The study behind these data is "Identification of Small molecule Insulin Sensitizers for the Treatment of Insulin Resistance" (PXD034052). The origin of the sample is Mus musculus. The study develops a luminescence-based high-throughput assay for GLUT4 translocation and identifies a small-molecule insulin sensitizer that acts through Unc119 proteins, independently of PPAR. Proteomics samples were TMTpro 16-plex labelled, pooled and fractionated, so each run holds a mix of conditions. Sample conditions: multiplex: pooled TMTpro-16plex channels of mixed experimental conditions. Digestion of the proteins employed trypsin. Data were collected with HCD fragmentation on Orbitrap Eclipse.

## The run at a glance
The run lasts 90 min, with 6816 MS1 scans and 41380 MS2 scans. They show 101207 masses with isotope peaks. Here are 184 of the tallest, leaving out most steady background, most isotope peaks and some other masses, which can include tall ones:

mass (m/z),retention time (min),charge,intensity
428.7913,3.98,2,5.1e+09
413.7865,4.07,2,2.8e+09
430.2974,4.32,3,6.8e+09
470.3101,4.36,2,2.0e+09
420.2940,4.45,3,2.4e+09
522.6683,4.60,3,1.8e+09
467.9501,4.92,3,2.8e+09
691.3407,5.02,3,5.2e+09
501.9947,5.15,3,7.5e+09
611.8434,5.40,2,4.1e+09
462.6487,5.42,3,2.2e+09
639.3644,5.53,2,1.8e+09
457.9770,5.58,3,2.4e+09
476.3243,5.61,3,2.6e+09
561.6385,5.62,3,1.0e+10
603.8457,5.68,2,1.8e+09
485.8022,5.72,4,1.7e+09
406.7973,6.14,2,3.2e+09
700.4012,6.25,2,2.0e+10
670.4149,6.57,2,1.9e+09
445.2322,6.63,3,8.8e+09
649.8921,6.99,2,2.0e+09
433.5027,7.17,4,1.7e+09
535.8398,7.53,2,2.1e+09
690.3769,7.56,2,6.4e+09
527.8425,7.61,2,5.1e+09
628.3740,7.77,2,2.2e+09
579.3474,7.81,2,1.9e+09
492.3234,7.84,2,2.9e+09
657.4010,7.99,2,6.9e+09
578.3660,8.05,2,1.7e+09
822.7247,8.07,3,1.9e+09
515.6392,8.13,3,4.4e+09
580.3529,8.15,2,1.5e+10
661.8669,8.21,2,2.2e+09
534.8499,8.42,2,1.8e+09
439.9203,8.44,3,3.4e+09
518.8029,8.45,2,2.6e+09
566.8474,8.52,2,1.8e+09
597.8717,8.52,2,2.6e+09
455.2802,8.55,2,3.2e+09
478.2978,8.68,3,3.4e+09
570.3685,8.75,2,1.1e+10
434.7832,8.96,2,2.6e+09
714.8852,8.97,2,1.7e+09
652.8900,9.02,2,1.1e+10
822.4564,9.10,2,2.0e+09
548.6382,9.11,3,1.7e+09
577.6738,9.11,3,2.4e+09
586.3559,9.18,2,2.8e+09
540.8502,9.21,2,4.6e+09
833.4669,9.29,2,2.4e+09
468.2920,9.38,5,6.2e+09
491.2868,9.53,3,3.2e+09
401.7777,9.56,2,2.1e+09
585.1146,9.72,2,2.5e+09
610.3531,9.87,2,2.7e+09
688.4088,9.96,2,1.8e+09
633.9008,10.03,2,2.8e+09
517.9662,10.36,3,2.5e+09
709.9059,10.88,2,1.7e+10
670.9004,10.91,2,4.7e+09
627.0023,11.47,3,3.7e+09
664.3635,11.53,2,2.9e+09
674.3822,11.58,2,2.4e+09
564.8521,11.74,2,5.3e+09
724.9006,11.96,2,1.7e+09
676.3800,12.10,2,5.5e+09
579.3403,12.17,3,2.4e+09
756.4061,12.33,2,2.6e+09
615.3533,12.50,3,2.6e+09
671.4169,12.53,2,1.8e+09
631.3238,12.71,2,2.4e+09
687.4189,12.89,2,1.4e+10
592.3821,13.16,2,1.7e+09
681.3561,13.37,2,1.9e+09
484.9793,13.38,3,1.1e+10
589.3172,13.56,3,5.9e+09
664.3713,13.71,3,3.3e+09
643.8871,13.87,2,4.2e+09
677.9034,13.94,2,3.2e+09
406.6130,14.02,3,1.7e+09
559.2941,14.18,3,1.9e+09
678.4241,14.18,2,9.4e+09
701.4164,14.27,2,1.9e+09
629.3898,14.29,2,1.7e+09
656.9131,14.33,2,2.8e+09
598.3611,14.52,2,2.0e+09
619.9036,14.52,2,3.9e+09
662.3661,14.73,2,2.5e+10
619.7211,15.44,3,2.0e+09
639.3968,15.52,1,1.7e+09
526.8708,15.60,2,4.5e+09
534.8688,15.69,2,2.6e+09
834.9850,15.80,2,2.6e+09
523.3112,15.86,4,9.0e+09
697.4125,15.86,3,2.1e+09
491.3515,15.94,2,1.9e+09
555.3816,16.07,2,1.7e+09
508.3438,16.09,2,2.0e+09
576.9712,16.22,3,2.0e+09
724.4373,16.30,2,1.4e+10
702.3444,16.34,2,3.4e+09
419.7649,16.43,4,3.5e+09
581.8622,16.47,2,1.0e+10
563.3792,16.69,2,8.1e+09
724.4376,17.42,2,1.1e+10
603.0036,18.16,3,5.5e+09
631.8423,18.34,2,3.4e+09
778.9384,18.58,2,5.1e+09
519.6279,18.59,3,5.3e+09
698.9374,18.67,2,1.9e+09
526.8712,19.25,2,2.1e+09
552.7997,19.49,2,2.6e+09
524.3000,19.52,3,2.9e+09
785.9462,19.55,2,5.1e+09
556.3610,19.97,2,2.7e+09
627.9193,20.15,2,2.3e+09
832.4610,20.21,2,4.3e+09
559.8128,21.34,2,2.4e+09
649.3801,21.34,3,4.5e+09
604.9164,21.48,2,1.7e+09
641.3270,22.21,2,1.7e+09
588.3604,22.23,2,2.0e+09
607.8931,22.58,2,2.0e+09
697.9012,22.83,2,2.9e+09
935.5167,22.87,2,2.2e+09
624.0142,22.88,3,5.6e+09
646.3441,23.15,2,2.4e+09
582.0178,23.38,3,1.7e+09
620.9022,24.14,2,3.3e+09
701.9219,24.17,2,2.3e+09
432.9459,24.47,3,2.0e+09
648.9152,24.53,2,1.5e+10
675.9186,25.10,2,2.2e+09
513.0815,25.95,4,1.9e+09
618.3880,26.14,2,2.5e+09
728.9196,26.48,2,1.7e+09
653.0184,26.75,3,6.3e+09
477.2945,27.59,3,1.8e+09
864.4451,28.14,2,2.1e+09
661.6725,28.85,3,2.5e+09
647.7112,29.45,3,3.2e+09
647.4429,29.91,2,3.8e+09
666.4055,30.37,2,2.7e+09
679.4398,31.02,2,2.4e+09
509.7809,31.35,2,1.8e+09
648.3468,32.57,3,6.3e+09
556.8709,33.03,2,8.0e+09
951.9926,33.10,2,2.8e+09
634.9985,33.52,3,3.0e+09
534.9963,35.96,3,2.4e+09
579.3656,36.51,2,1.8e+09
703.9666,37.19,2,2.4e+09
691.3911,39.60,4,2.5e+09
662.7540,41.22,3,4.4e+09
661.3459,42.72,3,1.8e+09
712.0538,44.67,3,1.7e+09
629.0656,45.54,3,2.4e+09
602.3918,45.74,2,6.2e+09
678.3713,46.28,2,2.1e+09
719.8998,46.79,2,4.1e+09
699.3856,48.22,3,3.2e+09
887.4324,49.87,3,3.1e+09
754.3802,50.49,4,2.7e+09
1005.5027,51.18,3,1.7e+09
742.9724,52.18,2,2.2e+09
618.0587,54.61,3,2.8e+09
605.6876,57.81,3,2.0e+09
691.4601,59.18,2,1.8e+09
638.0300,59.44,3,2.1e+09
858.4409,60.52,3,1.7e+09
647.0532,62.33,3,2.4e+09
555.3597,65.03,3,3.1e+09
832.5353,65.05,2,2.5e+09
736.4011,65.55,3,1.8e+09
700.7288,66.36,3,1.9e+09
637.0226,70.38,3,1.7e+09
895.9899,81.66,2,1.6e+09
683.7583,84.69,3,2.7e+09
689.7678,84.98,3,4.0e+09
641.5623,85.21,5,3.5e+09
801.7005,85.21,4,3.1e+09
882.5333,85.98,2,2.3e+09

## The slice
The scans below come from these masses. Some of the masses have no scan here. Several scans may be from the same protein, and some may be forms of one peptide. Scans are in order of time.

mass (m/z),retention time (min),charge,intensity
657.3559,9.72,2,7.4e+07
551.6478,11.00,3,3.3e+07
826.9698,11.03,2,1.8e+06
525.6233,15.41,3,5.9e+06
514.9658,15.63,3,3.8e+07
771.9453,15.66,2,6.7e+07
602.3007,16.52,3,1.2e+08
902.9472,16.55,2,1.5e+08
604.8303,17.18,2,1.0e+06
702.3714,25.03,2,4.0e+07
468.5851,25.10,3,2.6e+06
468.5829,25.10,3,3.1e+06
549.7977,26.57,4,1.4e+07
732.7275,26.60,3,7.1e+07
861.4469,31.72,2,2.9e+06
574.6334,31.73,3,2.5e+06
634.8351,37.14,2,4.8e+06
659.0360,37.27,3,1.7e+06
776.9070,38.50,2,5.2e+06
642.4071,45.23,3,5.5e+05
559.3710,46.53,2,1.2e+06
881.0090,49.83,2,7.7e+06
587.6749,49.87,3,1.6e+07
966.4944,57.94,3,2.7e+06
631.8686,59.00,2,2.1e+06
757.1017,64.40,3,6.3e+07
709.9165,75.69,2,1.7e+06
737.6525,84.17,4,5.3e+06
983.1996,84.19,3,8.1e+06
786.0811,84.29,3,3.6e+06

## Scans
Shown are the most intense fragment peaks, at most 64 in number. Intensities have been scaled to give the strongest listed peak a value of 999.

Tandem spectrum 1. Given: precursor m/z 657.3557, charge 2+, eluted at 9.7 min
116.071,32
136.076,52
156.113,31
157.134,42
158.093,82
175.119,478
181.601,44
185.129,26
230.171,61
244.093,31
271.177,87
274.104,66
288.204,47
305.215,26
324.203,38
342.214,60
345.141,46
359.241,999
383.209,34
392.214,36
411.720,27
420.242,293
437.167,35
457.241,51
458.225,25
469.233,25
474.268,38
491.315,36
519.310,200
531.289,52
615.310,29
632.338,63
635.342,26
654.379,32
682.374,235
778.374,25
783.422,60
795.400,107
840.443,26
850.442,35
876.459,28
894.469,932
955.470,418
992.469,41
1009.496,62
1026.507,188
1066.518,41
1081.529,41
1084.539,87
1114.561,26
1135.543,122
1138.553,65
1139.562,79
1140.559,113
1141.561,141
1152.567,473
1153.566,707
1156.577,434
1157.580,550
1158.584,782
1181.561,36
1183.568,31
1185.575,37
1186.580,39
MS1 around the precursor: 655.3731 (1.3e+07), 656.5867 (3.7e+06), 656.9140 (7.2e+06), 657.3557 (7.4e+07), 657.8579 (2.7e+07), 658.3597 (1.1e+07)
Matched peaks: y1 +R 175.119 | y2 +L 288.204 | y3 +A 359.241 | y4 +D 474.268 | y5 +G 531.289 | y6 +T 632.338 | y7 +Y 795.400 | y8 +V 894.469 | b1 +(tmtpro)-D 420.242 | b2 +V 519.310 | b3 +Y 682.374 | b4 +T 783.422 | b5 +G 840.443 | b6 +D 955.470 | b7 +A 1026.507 | y1-17 158.093 | y2-17 271.177 | y3-17 342.214 | y4-17 457.241 | y6-17 615.310 | y7-17 778.374 | y8-18 876.459 | a2 491.315 | a3 654.379 | internal-AL-28 157.134 | internal-AL 185.129 | internal-GDA 244.093 | internal-TGD 274.104 | internal-TGDA 345.141 | internal-YTGD 437.167 | imm. Y 136.076 | intact tag 305.215
Match: (tmtpro)-DVYTGDALR
Estimated probability: 99%
Could also be: none
From: Proteasome subunit beta type-1 (Psmb1, O09061)

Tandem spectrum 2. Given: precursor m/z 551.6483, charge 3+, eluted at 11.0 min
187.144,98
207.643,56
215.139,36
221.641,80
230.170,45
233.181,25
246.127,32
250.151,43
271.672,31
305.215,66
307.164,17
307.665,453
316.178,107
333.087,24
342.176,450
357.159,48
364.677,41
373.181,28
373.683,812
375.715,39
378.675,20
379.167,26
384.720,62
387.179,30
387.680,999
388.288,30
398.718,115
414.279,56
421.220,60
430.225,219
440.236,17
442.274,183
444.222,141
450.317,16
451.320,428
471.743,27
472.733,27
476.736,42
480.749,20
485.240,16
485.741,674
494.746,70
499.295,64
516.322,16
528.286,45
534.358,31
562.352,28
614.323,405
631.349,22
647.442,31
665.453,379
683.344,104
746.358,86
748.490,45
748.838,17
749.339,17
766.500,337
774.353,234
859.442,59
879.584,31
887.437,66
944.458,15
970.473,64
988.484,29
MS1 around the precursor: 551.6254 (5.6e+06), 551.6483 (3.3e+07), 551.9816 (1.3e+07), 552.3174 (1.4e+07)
Matched peaks: y1 +K(tmtpro) 451.320 | y3 +LT 665.453 | y4 +T 766.500 | y5 +L 879.584 | b1 +(tmtpro)-H 442.274 | b1^2 221.641 | b2 +G 499.295 | b2^2 250.151 | b3 +D 614.323 | b3^2 307.665 | b4 +C(cam) 774.353 | b4^2 387.680 | b5 +L 887.437 | b5^2 444.222 | b6 +T 988.484 | b6^2 494.746 | y2-18 534.358 | y3-18 647.442 | y4-18 748.490 | b4-18^2 378.675 | b6-18 970.473 | b6-18^2 485.741 | a1 414.279 | a4 746.358 | a5 859.442 | internal-LT-28 187.144 | internal-LT 215.139 | internal-GDC(cam) 333.087 | intact tag 305.215
Match: (tmtpro)-HGDC(cam)LTLTK(tmtpro)
Estimated probability: 99%
Could also be: none
From: Proteasome subunit beta type-1 (Psmb1, O09061)

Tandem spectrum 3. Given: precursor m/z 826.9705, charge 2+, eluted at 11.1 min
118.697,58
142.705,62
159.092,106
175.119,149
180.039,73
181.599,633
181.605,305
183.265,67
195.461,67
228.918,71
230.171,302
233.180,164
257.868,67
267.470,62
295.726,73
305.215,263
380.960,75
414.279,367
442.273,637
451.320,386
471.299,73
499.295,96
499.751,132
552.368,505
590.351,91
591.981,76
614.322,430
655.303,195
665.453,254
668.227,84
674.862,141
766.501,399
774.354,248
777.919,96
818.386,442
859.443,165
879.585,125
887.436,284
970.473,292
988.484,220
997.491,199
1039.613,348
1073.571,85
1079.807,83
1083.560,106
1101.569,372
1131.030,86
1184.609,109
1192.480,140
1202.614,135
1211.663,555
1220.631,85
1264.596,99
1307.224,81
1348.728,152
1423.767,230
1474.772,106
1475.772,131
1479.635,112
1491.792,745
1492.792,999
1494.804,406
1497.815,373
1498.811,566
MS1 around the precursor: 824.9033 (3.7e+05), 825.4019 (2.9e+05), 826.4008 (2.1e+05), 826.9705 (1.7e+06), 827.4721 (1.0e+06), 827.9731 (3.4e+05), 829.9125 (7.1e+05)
Same neutral mass as scan 2, at another charge and at about the same time. Recurring here: that scan's b3, b4, b5, b6, y1, y3, y4 and y5.
Matched peaks: y1 +K(tmtpro) 451.320 | y2 +T 552.368 | y3 +L 665.453 | y4 +T 766.501 | y5 +L 879.585 | y6 +C(cam) 1039.613 | y8 +GD 1211.663 | b1 +(tmtpro)-H 442.273 | b2 +G 499.295 | b3 +D 614.322 | b4 +C(cam) 774.354 | b5 +L 887.436 | b6 +T 988.484 | b7 +L 1101.569 | b8 +T 1202.614 | b6-18 970.473 | b7-18 1083.560 | b8-18 1184.609 | a1 414.279 | a2 471.299 | a5 859.443 | a7 1073.571 | intact tag 305.215
Match: (tmtpro)-HGDC(cam)LTLTK(tmtpro)
Estimated probability: 99%
Could also be: none
From: Proteasome subunit beta type-1 (Psmb1, O09061)

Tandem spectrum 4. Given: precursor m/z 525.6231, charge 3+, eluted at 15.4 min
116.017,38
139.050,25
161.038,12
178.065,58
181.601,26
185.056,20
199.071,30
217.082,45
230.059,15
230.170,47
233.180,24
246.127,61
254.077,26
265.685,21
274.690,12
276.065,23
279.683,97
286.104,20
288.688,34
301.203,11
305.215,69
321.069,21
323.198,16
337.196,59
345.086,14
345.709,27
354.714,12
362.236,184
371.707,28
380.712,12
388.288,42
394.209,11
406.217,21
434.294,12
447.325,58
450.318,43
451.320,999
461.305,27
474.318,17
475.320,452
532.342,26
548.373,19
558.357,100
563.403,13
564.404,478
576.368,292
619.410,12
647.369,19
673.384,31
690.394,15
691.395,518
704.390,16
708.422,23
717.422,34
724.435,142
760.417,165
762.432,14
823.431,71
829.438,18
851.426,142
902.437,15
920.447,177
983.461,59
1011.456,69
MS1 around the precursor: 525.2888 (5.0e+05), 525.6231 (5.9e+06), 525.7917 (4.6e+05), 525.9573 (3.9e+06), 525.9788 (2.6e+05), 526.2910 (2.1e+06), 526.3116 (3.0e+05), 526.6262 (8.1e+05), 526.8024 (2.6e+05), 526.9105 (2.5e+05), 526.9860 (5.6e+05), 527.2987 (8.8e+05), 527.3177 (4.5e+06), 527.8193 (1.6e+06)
Matched peaks: y1 +K(tmtpro) 451.320 | y2 +L 564.404 | y3 +C(cam) 724.435 | b1 +(tmtpro)-G 362.236 | b2 +L 475.320 | b3 +T 576.368 | b4 +D 691.395 | b5 +C(cam) 851.426 | b6 +C(cam) 1011.456 | y1-17 434.294 | b3-18 558.357 | b4-18 673.384 | a2 447.325 | a3 548.373 | a5 823.431 | a6 983.461 | internal-TD-18 199.071 | internal-TD 217.082 | internal-DC(cam) 276.065 | internal-C(cam)C(cam) 321.069 | intact tag 305.215
Match: (tmtpro)-GLTDC(cam)C(cam)LK(tmtpro)
Estimated probability: 99%
Could also be: none
From: Mitochondrial ornithine transporter 1 (Slc25a15, Q9WVD5)

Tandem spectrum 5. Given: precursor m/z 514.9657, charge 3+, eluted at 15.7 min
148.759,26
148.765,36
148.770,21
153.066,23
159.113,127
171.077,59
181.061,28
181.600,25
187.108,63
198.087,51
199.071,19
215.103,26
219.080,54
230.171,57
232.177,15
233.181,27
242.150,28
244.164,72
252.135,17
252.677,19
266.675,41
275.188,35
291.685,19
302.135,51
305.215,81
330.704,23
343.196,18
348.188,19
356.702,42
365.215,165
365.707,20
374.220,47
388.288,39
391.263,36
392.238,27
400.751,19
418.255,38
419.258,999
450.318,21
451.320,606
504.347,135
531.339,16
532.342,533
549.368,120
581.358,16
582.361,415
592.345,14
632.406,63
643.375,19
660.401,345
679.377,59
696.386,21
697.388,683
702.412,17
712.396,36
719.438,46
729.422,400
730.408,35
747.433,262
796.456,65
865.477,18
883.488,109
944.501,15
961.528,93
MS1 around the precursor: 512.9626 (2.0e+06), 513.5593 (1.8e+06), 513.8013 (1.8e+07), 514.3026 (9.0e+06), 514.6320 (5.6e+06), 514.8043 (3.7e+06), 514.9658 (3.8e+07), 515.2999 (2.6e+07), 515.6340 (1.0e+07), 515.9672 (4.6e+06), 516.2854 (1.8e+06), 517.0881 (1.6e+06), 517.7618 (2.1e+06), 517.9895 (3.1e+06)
Matched peaks: y1 +K(tmtpro) 451.320 | y2 +M 582.361 | y2^2 291.685 | y3 +D 697.388 | y4 +V 796.456 | y5 +S 883.488 | b1 +(tmtpro)-N 419.258 | b2 +L 532.342 | b3 +Q 660.401 | b4 +S 747.433 | b6 +VD 961.528 | y3-18 679.377 | y5-18 865.477 | b3-17 643.375 | b4-18 729.422 | b4-17 730.408 | b6-17 944.501 | a1 391.263 | a2 504.347 | a3 632.406 | a4 719.438 | internal-SV-28 159.113 | internal-SV 187.108 | internal-VD 215.103 | internal-LQ 242.150 | internal-SVD 302.135 | intact tag 305.215
Match: (tmtpro)-NLQSVDMK(tmtpro)
Estimated probability: 99%
Could also be: none
From: CD44 antigen (Cd44, P15379)

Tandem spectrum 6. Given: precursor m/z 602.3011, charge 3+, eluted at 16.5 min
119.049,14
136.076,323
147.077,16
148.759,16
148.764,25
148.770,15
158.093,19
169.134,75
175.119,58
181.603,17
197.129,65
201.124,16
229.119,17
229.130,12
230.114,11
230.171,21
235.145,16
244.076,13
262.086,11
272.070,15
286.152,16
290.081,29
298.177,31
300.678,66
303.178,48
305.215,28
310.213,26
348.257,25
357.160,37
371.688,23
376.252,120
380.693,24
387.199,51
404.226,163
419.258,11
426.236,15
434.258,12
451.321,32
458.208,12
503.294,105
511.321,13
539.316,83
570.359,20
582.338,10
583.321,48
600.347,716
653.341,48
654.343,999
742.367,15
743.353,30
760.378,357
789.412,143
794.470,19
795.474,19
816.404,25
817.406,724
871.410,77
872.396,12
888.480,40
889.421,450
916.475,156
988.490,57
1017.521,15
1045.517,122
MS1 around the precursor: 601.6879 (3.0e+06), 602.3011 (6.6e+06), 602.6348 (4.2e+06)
Matched peaks: y1 +R 175.119 | y3 +GA 303.178 | y4 +T 404.226 | y5 +V 503.294 | y6 +P 600.347 | y6^2 300.678 | y7 +C(cam) 760.378 | y7^2 380.693 | y8 +E 889.421 | y9 +V 988.490 | b1 +(tmtpro)-A 376.252 | b2 +Y 539.316 | b3 +D 654.343 | b4 +Y 817.406 | b5 +V 916.475 | b6 +E 1045.517 | y1-17 158.093 | y2-17 229.130 | y3-17 286.152 | y4-17 387.199 | y6-18 582.338 | y6-17 583.321 | y7-18 742.367 | y7-17 743.353 | y7-18^2 371.688 | y8-18 871.410 | y8-17 872.396 | a1 348.257 | a2 511.321 | a4 789.412 | a5 888.480 | a6 1017.521 | internal-PV-28 169.134 | internal-PV 197.129 | internal-VT 201.124 | internal-VE 229.119 | internal-TGA 230.114 | internal-EC(cam)-28 262.086 | internal-EC(cam)-18 272.070 | internal-EC(cam) 290.081 | internal-PVT 298.177 | internal-C(cam)PV 357.160 | internal-PVTGA 426.236 | internal-C(cam)PVT 458.208 | imm. Y 136.076 | intact tag 305.215
Match: (tmtpro)-AYDYVEC(cam)PVTGAR
Estimated probability: 99%
Could also be: none
From: Holocytochrome c-type synthase (Hccs, P53702)

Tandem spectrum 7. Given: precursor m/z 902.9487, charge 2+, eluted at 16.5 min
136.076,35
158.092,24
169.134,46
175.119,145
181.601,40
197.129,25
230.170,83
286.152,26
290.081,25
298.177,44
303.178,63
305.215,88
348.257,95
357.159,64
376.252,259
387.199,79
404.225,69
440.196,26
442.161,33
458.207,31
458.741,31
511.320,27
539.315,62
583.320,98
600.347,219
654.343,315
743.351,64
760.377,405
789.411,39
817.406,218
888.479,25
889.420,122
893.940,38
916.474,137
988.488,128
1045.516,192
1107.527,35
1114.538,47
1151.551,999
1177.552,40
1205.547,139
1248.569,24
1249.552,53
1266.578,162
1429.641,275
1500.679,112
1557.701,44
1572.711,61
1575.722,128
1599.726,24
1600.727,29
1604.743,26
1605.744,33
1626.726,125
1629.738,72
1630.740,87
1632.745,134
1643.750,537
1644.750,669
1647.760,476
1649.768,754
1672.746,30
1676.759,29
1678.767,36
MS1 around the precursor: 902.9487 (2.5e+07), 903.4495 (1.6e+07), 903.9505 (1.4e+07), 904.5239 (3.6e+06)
The same neutral mass as scan 6, in a different charge state and at about the same time. The peaks in common include that scan's b6, y1, y3, y4, y6, y7, y8 and y9.
Matched peaks: y1 +R 175.119 | y3 +GA 303.178 | y4 +T 404.225 | y6 +PV 600.347 | y7 +C(cam) 760.377 | y8 +E 889.420 | y9 +V 988.488 | y10 +Y 1151.551 | y11 +D 1266.578 | y12 +Y 1429.641 | b1 +(tmtpro)-A 376.252 | b2 +Y 539.315 | b3 +D 654.343 | b4 +Y 817.406 | b5 +V 916.474 | b6 +E 1045.516 | b7 +C(cam) 1205.547 | y1-17 158.092 | y3-17 286.152 | y4-17 387.199 | y6-17 583.320 | y7-17 743.351 | y11-18 1248.569 | y11-17 1249.552 | a1 348.257 | a2 511.320 | a4 789.411 | a5 888.479 | a7 1177.552 | p-18^2 893.940 | internal-PV-28 169.134 | internal-PV 197.129 | internal-EC(cam) 290.081 | internal-PVT 298.177 | internal-C(cam)PV 357.159 | internal-YDY 442.161 | internal-C(cam)PVT 458.207 | imm. Y 136.076 | intact tag 305.215
Match: (tmtpro)-AYDYVEC(cam)PVTGAR
Estimated probability: 99%
Could also be: none
From: Holocytochrome c-type synthase (Hccs, P53702)

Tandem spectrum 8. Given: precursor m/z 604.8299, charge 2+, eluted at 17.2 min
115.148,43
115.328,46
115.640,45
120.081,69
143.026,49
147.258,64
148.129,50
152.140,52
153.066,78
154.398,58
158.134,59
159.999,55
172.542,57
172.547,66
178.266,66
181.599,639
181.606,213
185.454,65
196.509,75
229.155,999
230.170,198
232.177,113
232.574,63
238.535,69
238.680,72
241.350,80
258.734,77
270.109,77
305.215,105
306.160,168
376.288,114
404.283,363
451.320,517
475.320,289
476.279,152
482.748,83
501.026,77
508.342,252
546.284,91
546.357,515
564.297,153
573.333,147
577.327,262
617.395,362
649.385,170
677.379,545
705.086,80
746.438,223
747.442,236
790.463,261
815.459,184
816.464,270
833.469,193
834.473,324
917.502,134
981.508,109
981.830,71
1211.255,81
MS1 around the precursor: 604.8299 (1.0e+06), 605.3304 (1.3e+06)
Matched peaks: y2 +PL 229.155 | b1 +(tmtpro)-V 404.283 | b2 +A 475.320 | b3 +A 546.357 | b4 +A 617.395 | b5 +E 746.438 | b6 +S 833.469 | b6-18 815.459 | a1 376.288 | intact tag 305.215
Match: (tmtpro)-VAAAESM(ox)PL
Estimated probability: 99%
Could also be: none
From: Importin-5 (Ipo5, Q8BKC5)

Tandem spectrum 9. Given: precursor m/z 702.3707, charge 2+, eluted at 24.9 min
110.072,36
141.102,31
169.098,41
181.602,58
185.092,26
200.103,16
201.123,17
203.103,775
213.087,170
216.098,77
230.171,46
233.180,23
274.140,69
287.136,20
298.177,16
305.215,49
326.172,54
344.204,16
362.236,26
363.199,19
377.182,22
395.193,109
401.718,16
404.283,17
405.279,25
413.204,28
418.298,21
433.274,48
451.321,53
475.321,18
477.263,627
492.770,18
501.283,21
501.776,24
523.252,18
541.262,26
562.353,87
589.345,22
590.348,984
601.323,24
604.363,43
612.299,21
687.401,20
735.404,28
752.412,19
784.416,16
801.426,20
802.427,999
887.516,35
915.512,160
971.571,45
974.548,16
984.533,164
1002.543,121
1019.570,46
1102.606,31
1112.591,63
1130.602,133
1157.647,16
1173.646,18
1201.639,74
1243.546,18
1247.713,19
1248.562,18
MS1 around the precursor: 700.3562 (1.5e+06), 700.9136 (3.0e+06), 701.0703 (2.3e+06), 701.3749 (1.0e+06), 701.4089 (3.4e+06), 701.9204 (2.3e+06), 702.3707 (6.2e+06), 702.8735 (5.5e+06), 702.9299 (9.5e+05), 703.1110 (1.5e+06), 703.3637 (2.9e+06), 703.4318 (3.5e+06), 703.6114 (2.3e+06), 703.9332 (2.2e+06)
Matched peaks: y2 +PS 203.103 | y3 +A 274.140 | b1 +(tmtpro)-G 362.236 | b2 +D 477.263 | b3 +I 590.348 | b4 +P 687.401 | b5 +D 802.427 | b6 +L 915.512 | b7 +S 1002.543 | b8 +Q 1130.602 | b9 +A 1201.639 | y2-18 185.092 | b5-18 784.416 | b7-18 984.533 | b8-18 1112.591 | a3 562.353 | a6 887.516 | a7 974.548 | a8 1102.606 | a9 1173.646 | internal-AP-28 141.102 | internal-AP 169.098 | internal-QA 200.103 | internal-LS 201.123 | internal-PD 213.087 | internal-SQ 216.098 | internal-SQA 287.136 | internal-DIP 326.172 | internal-PDLS 413.204 | internal-PDLSQ 541.262 | internal-PDLSQA 612.299 | intact tag 305.215
Match: (tmtpro)-GDIPDLSQAPS
Estimated probability: 99%
Could also be: none
From: Phosphatidylinositol-binding clathrin assembly protein (Picalm, Q7M6Y3)

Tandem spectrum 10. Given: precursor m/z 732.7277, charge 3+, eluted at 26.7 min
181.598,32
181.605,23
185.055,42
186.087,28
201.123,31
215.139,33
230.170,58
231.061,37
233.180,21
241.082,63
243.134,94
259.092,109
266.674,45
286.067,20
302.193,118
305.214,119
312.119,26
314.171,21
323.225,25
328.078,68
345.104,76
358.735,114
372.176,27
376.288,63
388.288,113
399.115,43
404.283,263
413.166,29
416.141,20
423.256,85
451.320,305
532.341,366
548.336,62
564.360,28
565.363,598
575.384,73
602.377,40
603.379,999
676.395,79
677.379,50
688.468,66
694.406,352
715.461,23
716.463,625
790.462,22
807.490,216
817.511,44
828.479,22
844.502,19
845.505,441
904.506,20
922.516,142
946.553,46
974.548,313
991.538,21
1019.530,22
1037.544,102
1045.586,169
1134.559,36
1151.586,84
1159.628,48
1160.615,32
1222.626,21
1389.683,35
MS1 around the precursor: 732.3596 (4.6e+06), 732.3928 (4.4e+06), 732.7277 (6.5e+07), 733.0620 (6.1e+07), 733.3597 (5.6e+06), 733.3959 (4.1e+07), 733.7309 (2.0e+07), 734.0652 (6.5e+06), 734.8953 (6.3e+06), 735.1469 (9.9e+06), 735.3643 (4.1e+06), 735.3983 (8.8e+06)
Matched peaks: y1 +K(tmtpro) 451.320 | y2 +N 565.363 | y3 +E 694.406 | y4 +L 807.490 | y5 +D 922.516 | b1 +(tmtpro)-V 404.283 | b2 +Q 532.341 | b3 +A 603.379 | b4 +L 716.463 | b5 +E 845.505 | b6 +E 974.548 | b7 +A 1045.586 | b8 +N 1159.628 | y2-17 548.336 | y3-18 676.395 | y3-17 677.379 | y4-17 790.462 | y5-18 904.506 | y6-17 1019.530 | b5-17 828.479 | a1 376.288 | a3 575.384 | a4 688.468 | a5 817.511 | a6 946.553 | internal-AN 186.087 | internal-LE-28 215.139 | internal-EE-18 241.082 | internal-LE 243.134 | internal-EE 259.092 | internal-ALE 314.171 | internal-LEE 372.176 | intact tag 305.214
Match: (tmtpro)-VQALEEANNDLENK(tmtpro) isolated at M+1
Estimated probability: 90%
Could also be: none
From: Keratin, type I cytoskeletal 9 (KRT9, P35527, Homo sapiens) (or a close relative), a common contaminant

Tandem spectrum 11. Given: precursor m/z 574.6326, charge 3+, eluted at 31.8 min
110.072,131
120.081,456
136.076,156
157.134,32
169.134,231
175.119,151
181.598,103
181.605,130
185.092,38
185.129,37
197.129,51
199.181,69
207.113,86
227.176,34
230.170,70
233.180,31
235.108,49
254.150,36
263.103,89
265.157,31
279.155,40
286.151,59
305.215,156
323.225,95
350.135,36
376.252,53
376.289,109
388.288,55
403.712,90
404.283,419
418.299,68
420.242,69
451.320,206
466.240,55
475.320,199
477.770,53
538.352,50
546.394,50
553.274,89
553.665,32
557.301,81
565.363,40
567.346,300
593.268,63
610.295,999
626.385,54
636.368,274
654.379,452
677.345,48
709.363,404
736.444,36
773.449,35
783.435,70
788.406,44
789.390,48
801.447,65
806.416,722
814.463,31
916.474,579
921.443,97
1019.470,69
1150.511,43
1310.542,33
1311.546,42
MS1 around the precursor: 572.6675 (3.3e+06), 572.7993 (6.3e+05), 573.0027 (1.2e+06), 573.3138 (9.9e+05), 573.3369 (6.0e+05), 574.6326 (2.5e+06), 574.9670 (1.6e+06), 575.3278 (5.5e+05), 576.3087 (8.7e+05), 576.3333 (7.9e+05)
Matched peaks: y1 +R 175.119 | y3 +YQ 466.240 | y4 +S 553.274 | y5 +G 610.295 | y6 +V 709.363 | y7 +P 806.416 | y7^2 403.712 | y8 +D 921.443 | b1 +(tmtpro)-V 404.283 | b2 +Y 567.346 | b3 +S 654.379 | b4 +F 801.447 | b5 +D 916.474 | y2-17 286.151 | y5-17 593.268 | y7-18 788.406 | y7-17 789.390 | b3-18 636.368 | b4-18 783.435 | a1 376.289 | a3 626.385 | a4 773.449 | internal-PV-28 169.134 | internal-PV 197.129 | internal-SF-28 207.113 | internal-SF 235.108 | internal-PVG 254.150 | internal-FD 263.103 | internal-SFD 350.135 | imm. F 120.081 | imm. Y 136.076 | intact tag 305.215
Match: (tmtpro)-VYSFDPVGSYQR
Estimated probability: 99%
Could also be: none
From: Proteasome subunit beta type-1 (Psmb1, O09061)

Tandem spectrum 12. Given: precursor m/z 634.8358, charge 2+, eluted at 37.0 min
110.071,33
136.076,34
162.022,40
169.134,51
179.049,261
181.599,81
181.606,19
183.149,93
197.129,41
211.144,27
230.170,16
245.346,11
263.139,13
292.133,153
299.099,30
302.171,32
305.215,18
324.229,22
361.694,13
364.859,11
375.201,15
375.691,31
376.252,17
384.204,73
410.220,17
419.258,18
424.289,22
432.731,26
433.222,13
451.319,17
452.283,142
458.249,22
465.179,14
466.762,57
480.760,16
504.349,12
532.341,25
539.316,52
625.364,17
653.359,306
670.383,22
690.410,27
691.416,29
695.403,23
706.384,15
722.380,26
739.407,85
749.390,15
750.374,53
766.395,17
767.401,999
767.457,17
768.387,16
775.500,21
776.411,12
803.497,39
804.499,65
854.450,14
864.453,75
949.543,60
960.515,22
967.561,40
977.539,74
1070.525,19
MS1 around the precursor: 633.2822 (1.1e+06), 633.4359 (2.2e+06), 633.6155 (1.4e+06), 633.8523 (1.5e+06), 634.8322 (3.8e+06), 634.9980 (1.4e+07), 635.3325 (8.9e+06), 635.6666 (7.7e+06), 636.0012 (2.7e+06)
Matched peaks: y1 +C(cam) 179.049 | y2 +L 292.133 | b1 +(tmtpro)-F 452.283 | b2 +S 539.316 | b3 +N 653.359 | b4 +N 767.401 | b5 +P 864.453 | b6 +I 977.539 | b4-18 749.390 | b4-17 750.374 | b6-17 960.515 | a1 424.289 | a3 625.364 | a4 739.407 | a6 949.543 | internal-PI-28 183.149 | internal-PI 211.144 | internal-PIL 324.229 | intact tag 305.215
Match: (tmtpro)-FSNNPILC(cam)
Estimated probability: 99%
Could also be: none
From: Epidermal growth factor receptor (Egfr, Q01279)

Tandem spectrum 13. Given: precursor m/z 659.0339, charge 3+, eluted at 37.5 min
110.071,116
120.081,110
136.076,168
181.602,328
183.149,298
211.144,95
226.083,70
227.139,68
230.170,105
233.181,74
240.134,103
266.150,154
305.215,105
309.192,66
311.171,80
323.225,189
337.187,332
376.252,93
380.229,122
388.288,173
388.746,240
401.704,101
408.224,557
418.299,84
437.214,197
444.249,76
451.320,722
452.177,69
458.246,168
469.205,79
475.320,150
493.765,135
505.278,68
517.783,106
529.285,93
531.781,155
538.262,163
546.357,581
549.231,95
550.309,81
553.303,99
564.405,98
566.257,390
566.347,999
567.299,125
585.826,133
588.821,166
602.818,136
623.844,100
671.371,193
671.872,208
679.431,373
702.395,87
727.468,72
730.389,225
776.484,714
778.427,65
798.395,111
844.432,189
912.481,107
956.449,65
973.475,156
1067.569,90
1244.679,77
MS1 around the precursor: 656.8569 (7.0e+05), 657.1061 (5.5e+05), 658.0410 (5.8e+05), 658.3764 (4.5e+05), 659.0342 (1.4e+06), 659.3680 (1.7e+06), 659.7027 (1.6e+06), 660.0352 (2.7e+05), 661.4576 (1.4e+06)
Matched peaks: y1 +K(tmtpro) 451.320 | y2 +D 566.347 | y3 +L 679.431 | y4 +P 776.484 | y4^2 388.746 | y9 1244.679 | y10^2 +P 671.371 | b2 +(ac)-AL 227.139 | y4-17^2 380.229 | internal-PAA 240.134 | internal-PPA 266.150 | internal-PAAA 311.171 | internal-PPAA 337.187 | internal-PPAAA 408.224 | internal-PPGAN 437.214 | internal-PGANE 469.205 | internal-PPAAAP 505.278 | internal-PPGANE 566.257 | intact tag 305.215 | y10^2 M+1 671.872
Match: (ac)-ALPPAAAPPGANEPLDK(tmtpro)
Estimated probability: 90%
Could also be: none
From: Eukaryotic translation initiation factor 4E type 3 (Eif4e3, Q9DBB5)

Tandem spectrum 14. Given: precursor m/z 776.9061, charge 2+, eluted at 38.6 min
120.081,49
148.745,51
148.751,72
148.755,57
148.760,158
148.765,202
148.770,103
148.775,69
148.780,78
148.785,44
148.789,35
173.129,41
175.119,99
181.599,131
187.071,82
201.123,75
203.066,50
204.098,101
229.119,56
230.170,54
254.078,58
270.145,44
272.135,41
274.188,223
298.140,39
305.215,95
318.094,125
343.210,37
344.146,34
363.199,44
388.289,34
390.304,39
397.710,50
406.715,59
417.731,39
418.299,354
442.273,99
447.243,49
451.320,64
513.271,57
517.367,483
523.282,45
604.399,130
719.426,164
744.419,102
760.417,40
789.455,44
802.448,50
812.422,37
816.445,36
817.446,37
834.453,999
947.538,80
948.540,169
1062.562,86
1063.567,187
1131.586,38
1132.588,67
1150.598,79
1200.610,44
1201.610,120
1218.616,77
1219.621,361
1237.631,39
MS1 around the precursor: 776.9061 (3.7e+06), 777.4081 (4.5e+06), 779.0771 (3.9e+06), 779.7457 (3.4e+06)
Matched peaks: y2 +AN 204.098 | b1 +(tmtpro)-L 418.299 | b2 +V 517.367 | b3 +S 604.399 | b4 +D 719.426 | b5 +D 834.453 | b6 +L 947.538 | b7 +D 1062.562 | y2-17 187.071 | b5-18 816.445 | b8-18 1131.586 | b9-18 1218.616 | a1 390.304 | internal-SDD 318.094 | internal-DDL 344.146 | intact tag 305.215 | b5-18 M+1 817.446
Match: (tmtpro)-LVSDDLDSSLAN
Estimated probability: 99%
Could also be: none
From: Phosphatidylinositol-binding clathrin assembly protein (Picalm, Q7M6Y3)

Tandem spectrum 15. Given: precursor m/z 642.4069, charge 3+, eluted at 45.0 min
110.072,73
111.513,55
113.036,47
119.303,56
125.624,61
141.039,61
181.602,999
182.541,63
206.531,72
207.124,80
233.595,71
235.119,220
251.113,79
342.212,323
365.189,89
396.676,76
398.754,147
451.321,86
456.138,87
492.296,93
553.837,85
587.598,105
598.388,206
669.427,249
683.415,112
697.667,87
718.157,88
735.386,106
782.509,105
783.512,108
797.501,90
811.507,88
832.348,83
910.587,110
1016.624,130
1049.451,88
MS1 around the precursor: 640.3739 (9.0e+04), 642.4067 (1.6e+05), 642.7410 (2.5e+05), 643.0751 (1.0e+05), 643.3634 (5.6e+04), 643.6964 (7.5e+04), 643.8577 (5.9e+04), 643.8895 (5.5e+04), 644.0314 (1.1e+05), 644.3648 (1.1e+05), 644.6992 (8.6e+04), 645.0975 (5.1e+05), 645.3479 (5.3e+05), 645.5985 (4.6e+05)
Matched peaks: y1 +K(tmtpro) 451.321 | y2 +F 598.388 | y3 +A 669.427 | y4 +I 782.509 | y6 +PH 1016.624 | b3 +(tmtpro)-IHQ 683.415 | b3^2 342.212 | b4^2 +L 398.754 | internal-HQLL 492.296 | imm. H 110.072
Match: (tmtpro)-IHQLLPHIAFK(tmtpro)
Estimated probability: 99%
Could also be: none
From: Eukaryotic translation initiation factor 4E type 3 (Eif4e3, Q9DBB5)

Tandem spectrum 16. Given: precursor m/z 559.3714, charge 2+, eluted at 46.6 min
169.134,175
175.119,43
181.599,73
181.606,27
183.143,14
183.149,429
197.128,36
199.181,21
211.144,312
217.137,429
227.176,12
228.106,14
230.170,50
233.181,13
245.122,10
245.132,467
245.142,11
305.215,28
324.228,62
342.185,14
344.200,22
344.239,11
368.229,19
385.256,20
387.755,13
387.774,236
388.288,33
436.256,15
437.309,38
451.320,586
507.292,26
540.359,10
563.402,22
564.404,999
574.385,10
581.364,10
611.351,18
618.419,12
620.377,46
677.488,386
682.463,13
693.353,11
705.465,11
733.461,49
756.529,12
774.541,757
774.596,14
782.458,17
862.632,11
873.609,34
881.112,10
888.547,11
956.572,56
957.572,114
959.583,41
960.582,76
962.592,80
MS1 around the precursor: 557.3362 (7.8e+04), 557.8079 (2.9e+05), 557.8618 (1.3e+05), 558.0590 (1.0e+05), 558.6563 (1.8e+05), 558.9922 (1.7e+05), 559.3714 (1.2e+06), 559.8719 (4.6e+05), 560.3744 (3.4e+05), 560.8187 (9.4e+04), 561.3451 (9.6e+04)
Matched peaks: y1 +K(tmtpro) 451.320 | y2 +L 564.404 | y3 +L 677.488 | y4 +P 774.541 | y4^2 387.774 | y5 +V 873.609 | y5^2 437.309 | b2 +LM 245.132 | b3 +V 344.200 | y4-18 756.529 | a2 217.137 | internal-VP-28 169.134 | internal-PL-28 183.149 | internal-VP 197.128 | internal-LL-28 199.181 | internal-PL 211.144 | internal-LL 227.176 | internal-PLL 324.228 | intact tag 305.215
Match: LMVPLLK(tmtpro)
Estimated probability: 95%
Could also be: none
From: Importin-5 (Ipo5, Q8BKC5)

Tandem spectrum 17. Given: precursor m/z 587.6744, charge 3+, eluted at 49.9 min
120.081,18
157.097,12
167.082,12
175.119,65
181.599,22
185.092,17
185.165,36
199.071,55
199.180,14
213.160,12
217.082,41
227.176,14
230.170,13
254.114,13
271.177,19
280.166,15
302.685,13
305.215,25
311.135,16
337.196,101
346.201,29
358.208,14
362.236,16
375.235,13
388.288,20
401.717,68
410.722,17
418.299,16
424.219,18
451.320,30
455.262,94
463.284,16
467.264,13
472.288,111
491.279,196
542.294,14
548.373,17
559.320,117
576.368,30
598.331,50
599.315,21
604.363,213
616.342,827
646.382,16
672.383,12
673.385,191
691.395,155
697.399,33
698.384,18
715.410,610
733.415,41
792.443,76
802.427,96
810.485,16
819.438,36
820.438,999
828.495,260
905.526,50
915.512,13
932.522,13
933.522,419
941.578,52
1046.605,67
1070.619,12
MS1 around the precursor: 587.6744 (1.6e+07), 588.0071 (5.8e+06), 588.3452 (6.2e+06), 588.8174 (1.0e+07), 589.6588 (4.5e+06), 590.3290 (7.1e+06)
Matched peaks: y1 +R 175.119 | y3 +SI 375.235 | y4 +P 472.288 | y5 +S 559.320 | y5^2 280.166 | y6 +G 616.342 | y7 +V 715.410 | y7^2 358.208 | y8 +L 828.495 | y9 +L 941.578 | y10 +E 1070.619 | y13^3 +EIS 467.264 | b1 +(tmtpro)-G 362.236 | b2 +E 491.279 | b3 +I 604.363 | b4 +S 691.395 | b5 +E 820.438 | b6 +L 933.522 | b7 +L 1046.605 | y2-17 271.177 | y4-17 455.262 | y5-17 542.294 | y6-18 598.331 | y6-17 599.315 | y7-18 697.399 | y7-17 698.384 | y8-18 810.485 | b4-18 673.385 | b5-18 802.427 | b6-18 915.512 | a2 463.284 | a3 576.368 | a5 792.443 | a6 905.526 | internal-VG 157.097 | internal-SP-18 167.082 | internal-SP 185.092 | internal-LV-28 185.165 | internal-SE-18 199.071 | internal-LL-28 199.180 | internal-LV 213.160 | internal-SE 217.082 | internal-LL 227.176 | intact tag 305.215
Match: (tmtpro)-GEISELLVGSPSIR
Estimated probability: 99%
Could also be: none
From: BSD domain-containing protein 1 (Bsdc1, Q80Y55)

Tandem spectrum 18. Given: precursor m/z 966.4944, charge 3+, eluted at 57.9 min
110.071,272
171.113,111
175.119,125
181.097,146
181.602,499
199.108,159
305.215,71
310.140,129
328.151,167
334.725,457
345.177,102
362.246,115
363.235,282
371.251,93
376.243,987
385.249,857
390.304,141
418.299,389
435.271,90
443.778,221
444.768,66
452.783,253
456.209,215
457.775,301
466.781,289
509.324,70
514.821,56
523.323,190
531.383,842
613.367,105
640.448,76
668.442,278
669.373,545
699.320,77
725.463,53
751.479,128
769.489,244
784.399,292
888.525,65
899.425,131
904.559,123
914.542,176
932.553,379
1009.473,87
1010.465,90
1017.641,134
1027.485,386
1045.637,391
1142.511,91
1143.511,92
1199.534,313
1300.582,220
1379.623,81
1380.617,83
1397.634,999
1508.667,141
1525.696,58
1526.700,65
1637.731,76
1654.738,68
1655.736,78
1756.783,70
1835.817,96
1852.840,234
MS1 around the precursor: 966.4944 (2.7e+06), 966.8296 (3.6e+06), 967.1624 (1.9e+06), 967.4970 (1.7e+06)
Matched peaks: y1 +R 175.119 | y3 +FI 435.271 | y5 +SF 669.373 | y6 +D 784.399 | y7 +D 899.425 | y8 +Q 1027.485 | y9 +D 1142.511 | y10 +G 1199.534 | y11 +T 1300.582 | y12 +P 1397.634 | y12^2 699.320 | y13 +Q 1525.696 | y14 +E 1654.738 | y16 +PT 1852.840 | b1 +(tmtpro)-I 418.299 | b2 +L 531.383 | b3 +H 668.442 | b3^2 334.725 | b4 +T 769.489 | b4^2 385.249 | b5 +Y 932.553 | b5^2 466.781 | b6 +L 1045.637 | b6^2 523.323 | y8-18 1009.473 | y8-17 1010.465 | y12-18 1379.623 | y12-17 1380.617 | y13-17 1508.667 | y16-17 1835.817 | b4-18 751.479 | b4-18^2 376.243 | b5-18 914.542 | b5-18^2 457.775 | b8-18^2 613.367 | a1 390.304 | a3 640.448 | a5 904.559 | a6 1017.641 | internal-PT-28 171.113 | internal-PT-18 181.097 | internal-PT 199.108 | internal-PTE-18 310.140 | internal-PTE 328.151 | internal-PTEQ 456.209 | imm. H 110.071 | intact tag 305.215 | y9 M+1 1143.511 | y13 M+1 1526.700 | y14 M+1 1655.736
Match: (tmtpro)-ILHTYLPTEQPTGDQDDSFFIR
Estimated probability: 99%
Could also be: none
From: CD44 antigen (Cd44, P15379)

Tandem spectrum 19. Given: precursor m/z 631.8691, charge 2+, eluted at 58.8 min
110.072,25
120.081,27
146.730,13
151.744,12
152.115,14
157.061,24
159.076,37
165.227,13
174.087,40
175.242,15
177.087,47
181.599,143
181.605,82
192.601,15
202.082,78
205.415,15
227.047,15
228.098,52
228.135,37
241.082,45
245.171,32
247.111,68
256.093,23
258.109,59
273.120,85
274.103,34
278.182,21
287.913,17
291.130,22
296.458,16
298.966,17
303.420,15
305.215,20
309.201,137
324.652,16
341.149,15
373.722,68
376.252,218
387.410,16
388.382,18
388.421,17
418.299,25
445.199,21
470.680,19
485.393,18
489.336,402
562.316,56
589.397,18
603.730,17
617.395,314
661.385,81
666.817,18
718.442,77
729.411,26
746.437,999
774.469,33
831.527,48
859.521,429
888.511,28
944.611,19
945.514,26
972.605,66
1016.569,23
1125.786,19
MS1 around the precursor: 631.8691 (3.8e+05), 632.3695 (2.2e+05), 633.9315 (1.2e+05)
Matched peaks: y2 +SA 177.087 | y3 +N 291.130 | b1 +(tmtpro)-A 376.252 | b2 +I 489.336 | b3 +Q 617.395 | b4 +E 746.437 | b5 +L 859.521 | b6 +L 972.605 | y2-18 159.076 | y3-18 273.120 | y3-17 274.103 | b4-17 729.411 | a3 589.397 | a4 718.442 | a5 831.527 | a6 944.611 | internal-NS-28 174.087 | internal-NS 202.082 | internal-LN 228.135 | internal-QE 258.109 | intact tag 305.215
Match: (tmtpro)-AIQELLNSA
Estimated probability: 99%
Could also be: none
From: Importin-5 (Ipo5, Q8BKC5)

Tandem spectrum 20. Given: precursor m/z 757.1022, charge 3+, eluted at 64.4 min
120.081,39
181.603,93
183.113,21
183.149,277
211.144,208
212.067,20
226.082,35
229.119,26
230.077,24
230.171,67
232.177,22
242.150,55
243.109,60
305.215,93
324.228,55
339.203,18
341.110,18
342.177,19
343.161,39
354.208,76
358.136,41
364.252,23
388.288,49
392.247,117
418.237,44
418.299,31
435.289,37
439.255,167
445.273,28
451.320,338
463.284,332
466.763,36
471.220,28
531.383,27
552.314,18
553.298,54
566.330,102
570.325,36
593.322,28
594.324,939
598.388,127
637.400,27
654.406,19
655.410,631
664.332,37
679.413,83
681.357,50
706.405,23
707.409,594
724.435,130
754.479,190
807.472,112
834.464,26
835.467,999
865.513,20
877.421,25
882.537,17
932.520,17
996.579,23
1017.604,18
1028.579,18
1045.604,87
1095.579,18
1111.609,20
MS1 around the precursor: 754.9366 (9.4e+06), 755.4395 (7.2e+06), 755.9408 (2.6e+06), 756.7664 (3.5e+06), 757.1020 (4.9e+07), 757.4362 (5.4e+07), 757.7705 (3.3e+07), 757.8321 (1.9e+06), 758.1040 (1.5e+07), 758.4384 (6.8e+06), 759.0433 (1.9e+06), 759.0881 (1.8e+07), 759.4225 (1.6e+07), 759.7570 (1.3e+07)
Matched peaks: y1 +K(tmtpro) 451.320 | y2 +F 598.388 | y3 +G 655.410 | y4 +V 754.479 | y5 +Q 882.537 | y6 +N 996.579 | y7 +D 1111.609 | b1 +(tmtpro)-S 392.247 | b2 +A 463.284 | b3 +M 594.324 | b4 +L 707.409 | b5 +Q 835.467 | b6 +P 932.520 | b7 +L 1045.604 | y3-18 637.400 | y5-17 865.513 | b2-18 445.273 | b7-17 1028.579 | a1 364.252 | a2 435.289 | a3 566.330 | a4 679.413 | a5 807.472 | a7 1017.604 | internal-PL-28 183.149 | internal-PL 211.144 | internal-LD 229.119 | internal-DN 230.077 | internal-LQ 242.150 | internal-NQ 243.109 | internal-PLL 324.228 | internal-LQP 339.203 | internal-NQV 342.177 | internal-LDN 343.161 | internal-DNQ 358.136 | internal-PLLD 439.255 | internal-LDNQ 471.220 | internal-PLLDN 553.298 | internal-PLLDNQ 681.357 | imm. F 120.081 | intact tag 305.215
Match: (tmtpro)-SAMLQPLLDNQVGFK(tmtpro)
Estimated probability: 99%
Could also be: none
From: Proteasome subunit beta type-1 (Psmb1, O09061)

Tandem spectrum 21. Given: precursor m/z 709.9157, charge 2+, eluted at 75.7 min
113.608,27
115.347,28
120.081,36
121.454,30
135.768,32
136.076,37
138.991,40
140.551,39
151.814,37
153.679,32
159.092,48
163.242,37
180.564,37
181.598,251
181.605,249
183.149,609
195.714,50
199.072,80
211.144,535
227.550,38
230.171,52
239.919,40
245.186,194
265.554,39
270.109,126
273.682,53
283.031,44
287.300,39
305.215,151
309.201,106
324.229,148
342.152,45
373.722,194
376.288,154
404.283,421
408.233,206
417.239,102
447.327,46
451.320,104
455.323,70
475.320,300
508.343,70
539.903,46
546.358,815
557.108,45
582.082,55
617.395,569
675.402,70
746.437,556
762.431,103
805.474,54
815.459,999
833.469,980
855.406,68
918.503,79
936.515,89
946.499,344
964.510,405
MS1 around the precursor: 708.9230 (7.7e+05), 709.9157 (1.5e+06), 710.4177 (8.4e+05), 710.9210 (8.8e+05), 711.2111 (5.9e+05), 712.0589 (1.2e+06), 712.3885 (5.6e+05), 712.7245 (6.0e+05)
Against scan 8, this peptide measures about 210.17 Da heavier. Shared peaks include scan 8's b1, b2, b3, b4, b5 and b6.
Matched peaks: y2 +LL 245.186 | y4 +PL 455.323 | b1 +(tmtpro)-V 404.283 | b2 +A 475.320 | b3 +A 546.358 | b4 +A 617.395 | b5 +E 746.437 | b6 +S 833.469 | b7 +M 964.510 | b6-18 815.459 | b7-18 946.499 | a1 376.288 | a2 447.327 | a6 805.474 | a7 936.515 | internal-PL-28 183.149 | internal-PL 211.144 | internal-PLL 324.229 | intact tag 305.215
Match: (tmtpro)-VAAAESMPLLL
Estimated probability: 99%
Could also be: none
From: Importin-5 (Ipo5, Q8BKC5)

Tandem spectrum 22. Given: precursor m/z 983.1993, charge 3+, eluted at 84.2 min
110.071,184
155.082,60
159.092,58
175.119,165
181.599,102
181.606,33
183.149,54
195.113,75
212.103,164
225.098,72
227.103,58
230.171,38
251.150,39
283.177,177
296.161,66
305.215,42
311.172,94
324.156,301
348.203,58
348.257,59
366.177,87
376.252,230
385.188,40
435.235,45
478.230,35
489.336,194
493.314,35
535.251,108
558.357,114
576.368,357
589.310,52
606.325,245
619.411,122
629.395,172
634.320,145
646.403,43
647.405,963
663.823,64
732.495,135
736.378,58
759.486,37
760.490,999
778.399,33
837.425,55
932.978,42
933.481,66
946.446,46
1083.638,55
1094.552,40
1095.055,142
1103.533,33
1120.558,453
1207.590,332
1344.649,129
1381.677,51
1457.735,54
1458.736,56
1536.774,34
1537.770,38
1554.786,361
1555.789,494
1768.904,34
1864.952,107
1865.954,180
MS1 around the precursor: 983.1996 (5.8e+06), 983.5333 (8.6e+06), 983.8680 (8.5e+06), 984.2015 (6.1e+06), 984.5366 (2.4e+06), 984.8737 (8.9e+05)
Matched peaks: y1 +R 175.119 | y4 +WLD 589.310 | y5 +F 736.378 | y6 +T 837.425 | y8 +PW 1120.558 | y9 +S 1207.590 | y10 +H 1344.649 | y11 +L 1457.735 | y12 +P 1554.786 | y16 1864.952 | y16^2 932.978 | y19^2 +PPE 1094.552 | b1 +(tmtpro)-A 376.252 | b2 +L 489.336 | b3 +S 576.368 | b4 +A 647.405 | b5 +L 760.490 | b8 +PPE 1083.638 | y8-17 1103.533 | y10-18^2 663.823 | y12-18 1536.774 | y12-17 1537.770 | b3-18 558.357 | b4-18 629.395 | a1 348.257 | a4 619.411 | a5 732.495 | internal-PG 155.082 | internal-PP 195.113 | internal-PGG 212.103 | internal-HS 225.098 | internal-PE 227.103 | internal-LH 251.150 | internal-PGGV 311.172 | internal-PPE 324.156 | internal-PLH 348.203 | internal-PWT 385.188 | internal-PLHS 435.235 | internal-PPEPG 478.230 | internal-PPEPGG 535.251 | imm. H 110.071 | imm. W 159.092 | intact tag 305.215 | y16^2 M+1 933.481 | y11 M+1 1458.736 | y12 M+1 1555.789 | y16 M+1 1865.954
Match: (tmtpro)-ALSALPPEPGGVPLHSPWTFWLDR
Estimated probability: 99%
Could also be: none
From: Eukaryotic translation initiation factor 4E type 3 (Eif4e3, Q9DBB5)

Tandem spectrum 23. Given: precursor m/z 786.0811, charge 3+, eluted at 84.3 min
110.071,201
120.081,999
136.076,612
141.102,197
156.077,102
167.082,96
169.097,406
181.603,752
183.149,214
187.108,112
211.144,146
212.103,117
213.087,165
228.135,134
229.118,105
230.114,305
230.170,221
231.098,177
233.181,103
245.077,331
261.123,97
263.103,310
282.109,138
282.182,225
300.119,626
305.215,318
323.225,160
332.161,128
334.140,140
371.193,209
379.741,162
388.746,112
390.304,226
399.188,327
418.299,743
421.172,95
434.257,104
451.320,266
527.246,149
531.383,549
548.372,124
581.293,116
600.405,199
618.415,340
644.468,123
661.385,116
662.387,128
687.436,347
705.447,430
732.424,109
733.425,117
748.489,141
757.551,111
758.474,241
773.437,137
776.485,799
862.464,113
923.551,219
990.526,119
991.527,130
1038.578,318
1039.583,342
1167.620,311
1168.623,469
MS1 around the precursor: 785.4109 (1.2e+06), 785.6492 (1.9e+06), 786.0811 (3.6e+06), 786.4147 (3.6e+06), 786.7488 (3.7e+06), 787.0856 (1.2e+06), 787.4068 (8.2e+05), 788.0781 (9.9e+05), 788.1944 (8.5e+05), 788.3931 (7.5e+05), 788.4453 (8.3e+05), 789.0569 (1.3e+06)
Matched peaks: b1 +(tmtpro)-L 418.299 | b2 +L 531.383 | b3 +S 618.415 | b4 +S 705.447 | b5 +A 776.485 | b6 +F 923.551 | b7 +D 1038.578 | b8 +E 1167.620 | y2-18 230.114 | y2-17 231.098 | b3-18 600.405 | b4-18 687.436 | b5-18 758.474 | a1 390.304 | a5 748.489 | internal-PA-28 141.102 | internal-PA 169.097 | internal-LP-28 183.149 | internal-LP 211.144 | internal-VQ 228.135 | internal-EV 229.118 | internal-DE 245.077 | internal-YP 261.123 | internal-FD 263.103 | internal-PSD-18 282.109 | internal-PAL 282.182 | internal-PSD 300.119 | internal-YPA 332.161 | internal-AFD 334.140 | internal-PSDV 399.188 | internal-SAFD 421.172 | internal-PSDVQ 527.246 | internal-PALPSD 581.293 | imm. F 120.081 | imm. Y 136.076 | intact tag 305.215 | b7 M+1 1039.583
Match: (tmtpro)-LLSSAFDEVYPALPSDVQT
Estimated probability: 90%
Could also be: none
From: Importin-5 (Ipo5, Q8BKC5)

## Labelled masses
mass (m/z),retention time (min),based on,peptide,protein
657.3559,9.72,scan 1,(tmtpro)-DVYTGDALR,Psmb1
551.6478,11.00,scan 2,(tmtpro)-HGDC(cam)LTLTK(tmtpro),Psmb1
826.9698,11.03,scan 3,(tmtpro)-HGDC(cam)LTLTK(tmtpro),Psmb1
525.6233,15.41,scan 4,(tmtpro)-GLTDC(cam)C(cam)LK(tmtpro),Slc25a15
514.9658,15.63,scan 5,(tmtpro)-NLQSVDMK(tmtpro),Cd44
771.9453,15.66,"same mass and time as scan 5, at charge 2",(tmtpro)-NLQSVDMK(tmtpro),Cd44
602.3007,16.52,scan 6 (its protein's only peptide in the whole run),(tmtpro)-AYDYVEC(cam)PVTGAR,Hccs (rests on one peptide)
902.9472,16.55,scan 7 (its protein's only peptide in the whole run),(tmtpro)-AYDYVEC(cam)PVTGAR,Hccs (rests on one peptide)
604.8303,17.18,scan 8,(tmtpro)-VAAAESM(ox)PL,Ipo5
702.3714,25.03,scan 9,(tmtpro)-GDIPDLSQAPS,Picalm
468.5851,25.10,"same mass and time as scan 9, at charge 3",(tmtpro)-GDIPDLSQAPS,Picalm
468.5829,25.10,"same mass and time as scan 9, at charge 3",(tmtpro)-GDIPDLSQAPS,Picalm
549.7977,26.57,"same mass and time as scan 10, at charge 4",(tmtpro)-VQALEEANNDLENK(tmtpro) isolated at M+1,"KRT9 of Homo sapiens (or a close relative), a contaminant"
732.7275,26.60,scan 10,(tmtpro)-VQALEEANNDLENK(tmtpro) isolated at M+1,"KRT9 of Homo sapiens (or a close relative), a contaminant"
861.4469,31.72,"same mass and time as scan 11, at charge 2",(tmtpro)-VYSFDPVGSYQR,Psmb1
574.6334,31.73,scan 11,(tmtpro)-VYSFDPVGSYQR,Psmb1
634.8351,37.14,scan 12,(tmtpro)-FSNNPILC(cam),Egfr
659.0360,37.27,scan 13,(ac)-ALPPAAAPPGANEPLDK(tmtpro),Eif4e3
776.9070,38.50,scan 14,(tmtpro)-LVSDDLDSSLAN,Picalm
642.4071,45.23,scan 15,(tmtpro)-IHQLLPHIAFK(tmtpro),Eif4e3
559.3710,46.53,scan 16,LMVPLLK(tmtpro),Ipo5
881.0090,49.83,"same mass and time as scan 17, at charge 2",(tmtpro)-GEISELLVGSPSIR,Bsdc1
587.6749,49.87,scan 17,(tmtpro)-GEISELLVGSPSIR,Bsdc1
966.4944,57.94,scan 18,(tmtpro)-ILHTYLPTEQPTGDQDDSFFIR,Cd44
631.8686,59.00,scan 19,(tmtpro)-AIQELLNSA,Ipo5
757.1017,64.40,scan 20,(tmtpro)-SAMLQPLLDNQVGFK(tmtpro),Psmb1
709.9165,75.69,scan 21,(tmtpro)-VAAAESMPLLL,Ipo5
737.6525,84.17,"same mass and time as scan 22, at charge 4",(tmtpro)-ALSALPPEPGGVPLHSPWTFWLDR,Eif4e3
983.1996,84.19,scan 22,(tmtpro)-ALSALPPEPGGVPLHSPWTFWLDR,Eif4e3
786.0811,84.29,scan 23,(tmtpro)-LLSSAFDEVYPALPSDVQT,Ipo5

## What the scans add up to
- Scans 1, 2, 3, 11 and 20: 4 peptides of Proteasome subunit beta type-1 (Psmb1, O09061). These scans cover residues 85-93, 148-159, 169-183 and 213-221 of its 240 residues.
- Scans 5 and 18: 2 peptides of CD44 antigen (Cd44, P15379). These scans cover residues 196-217 and 768-775 of its 778 residues.
- Scans 8, 16, 19, 21 and 23: 5 peptides of Importin-5 (Ipo5, Q8BKC5). These scans cover residues 69-87, 706-712, 721-731 and 1089-1097 of its 1097 residues.
- Scans 9 and 14: 2 peptides of Phosphatidylinositol-binding clathrin assembly protein (Picalm, Q7M6Y3). These scans cover residues 262-272 and 535-546 of its 660 residues.
- Scans 13, 15 and 22: 3 peptides of Eukaryotic translation initiation factor 4E type 3 (Eif4e3, Q9DBB5). These scans cover residues 2-42 and 177-187 of its 207 residues.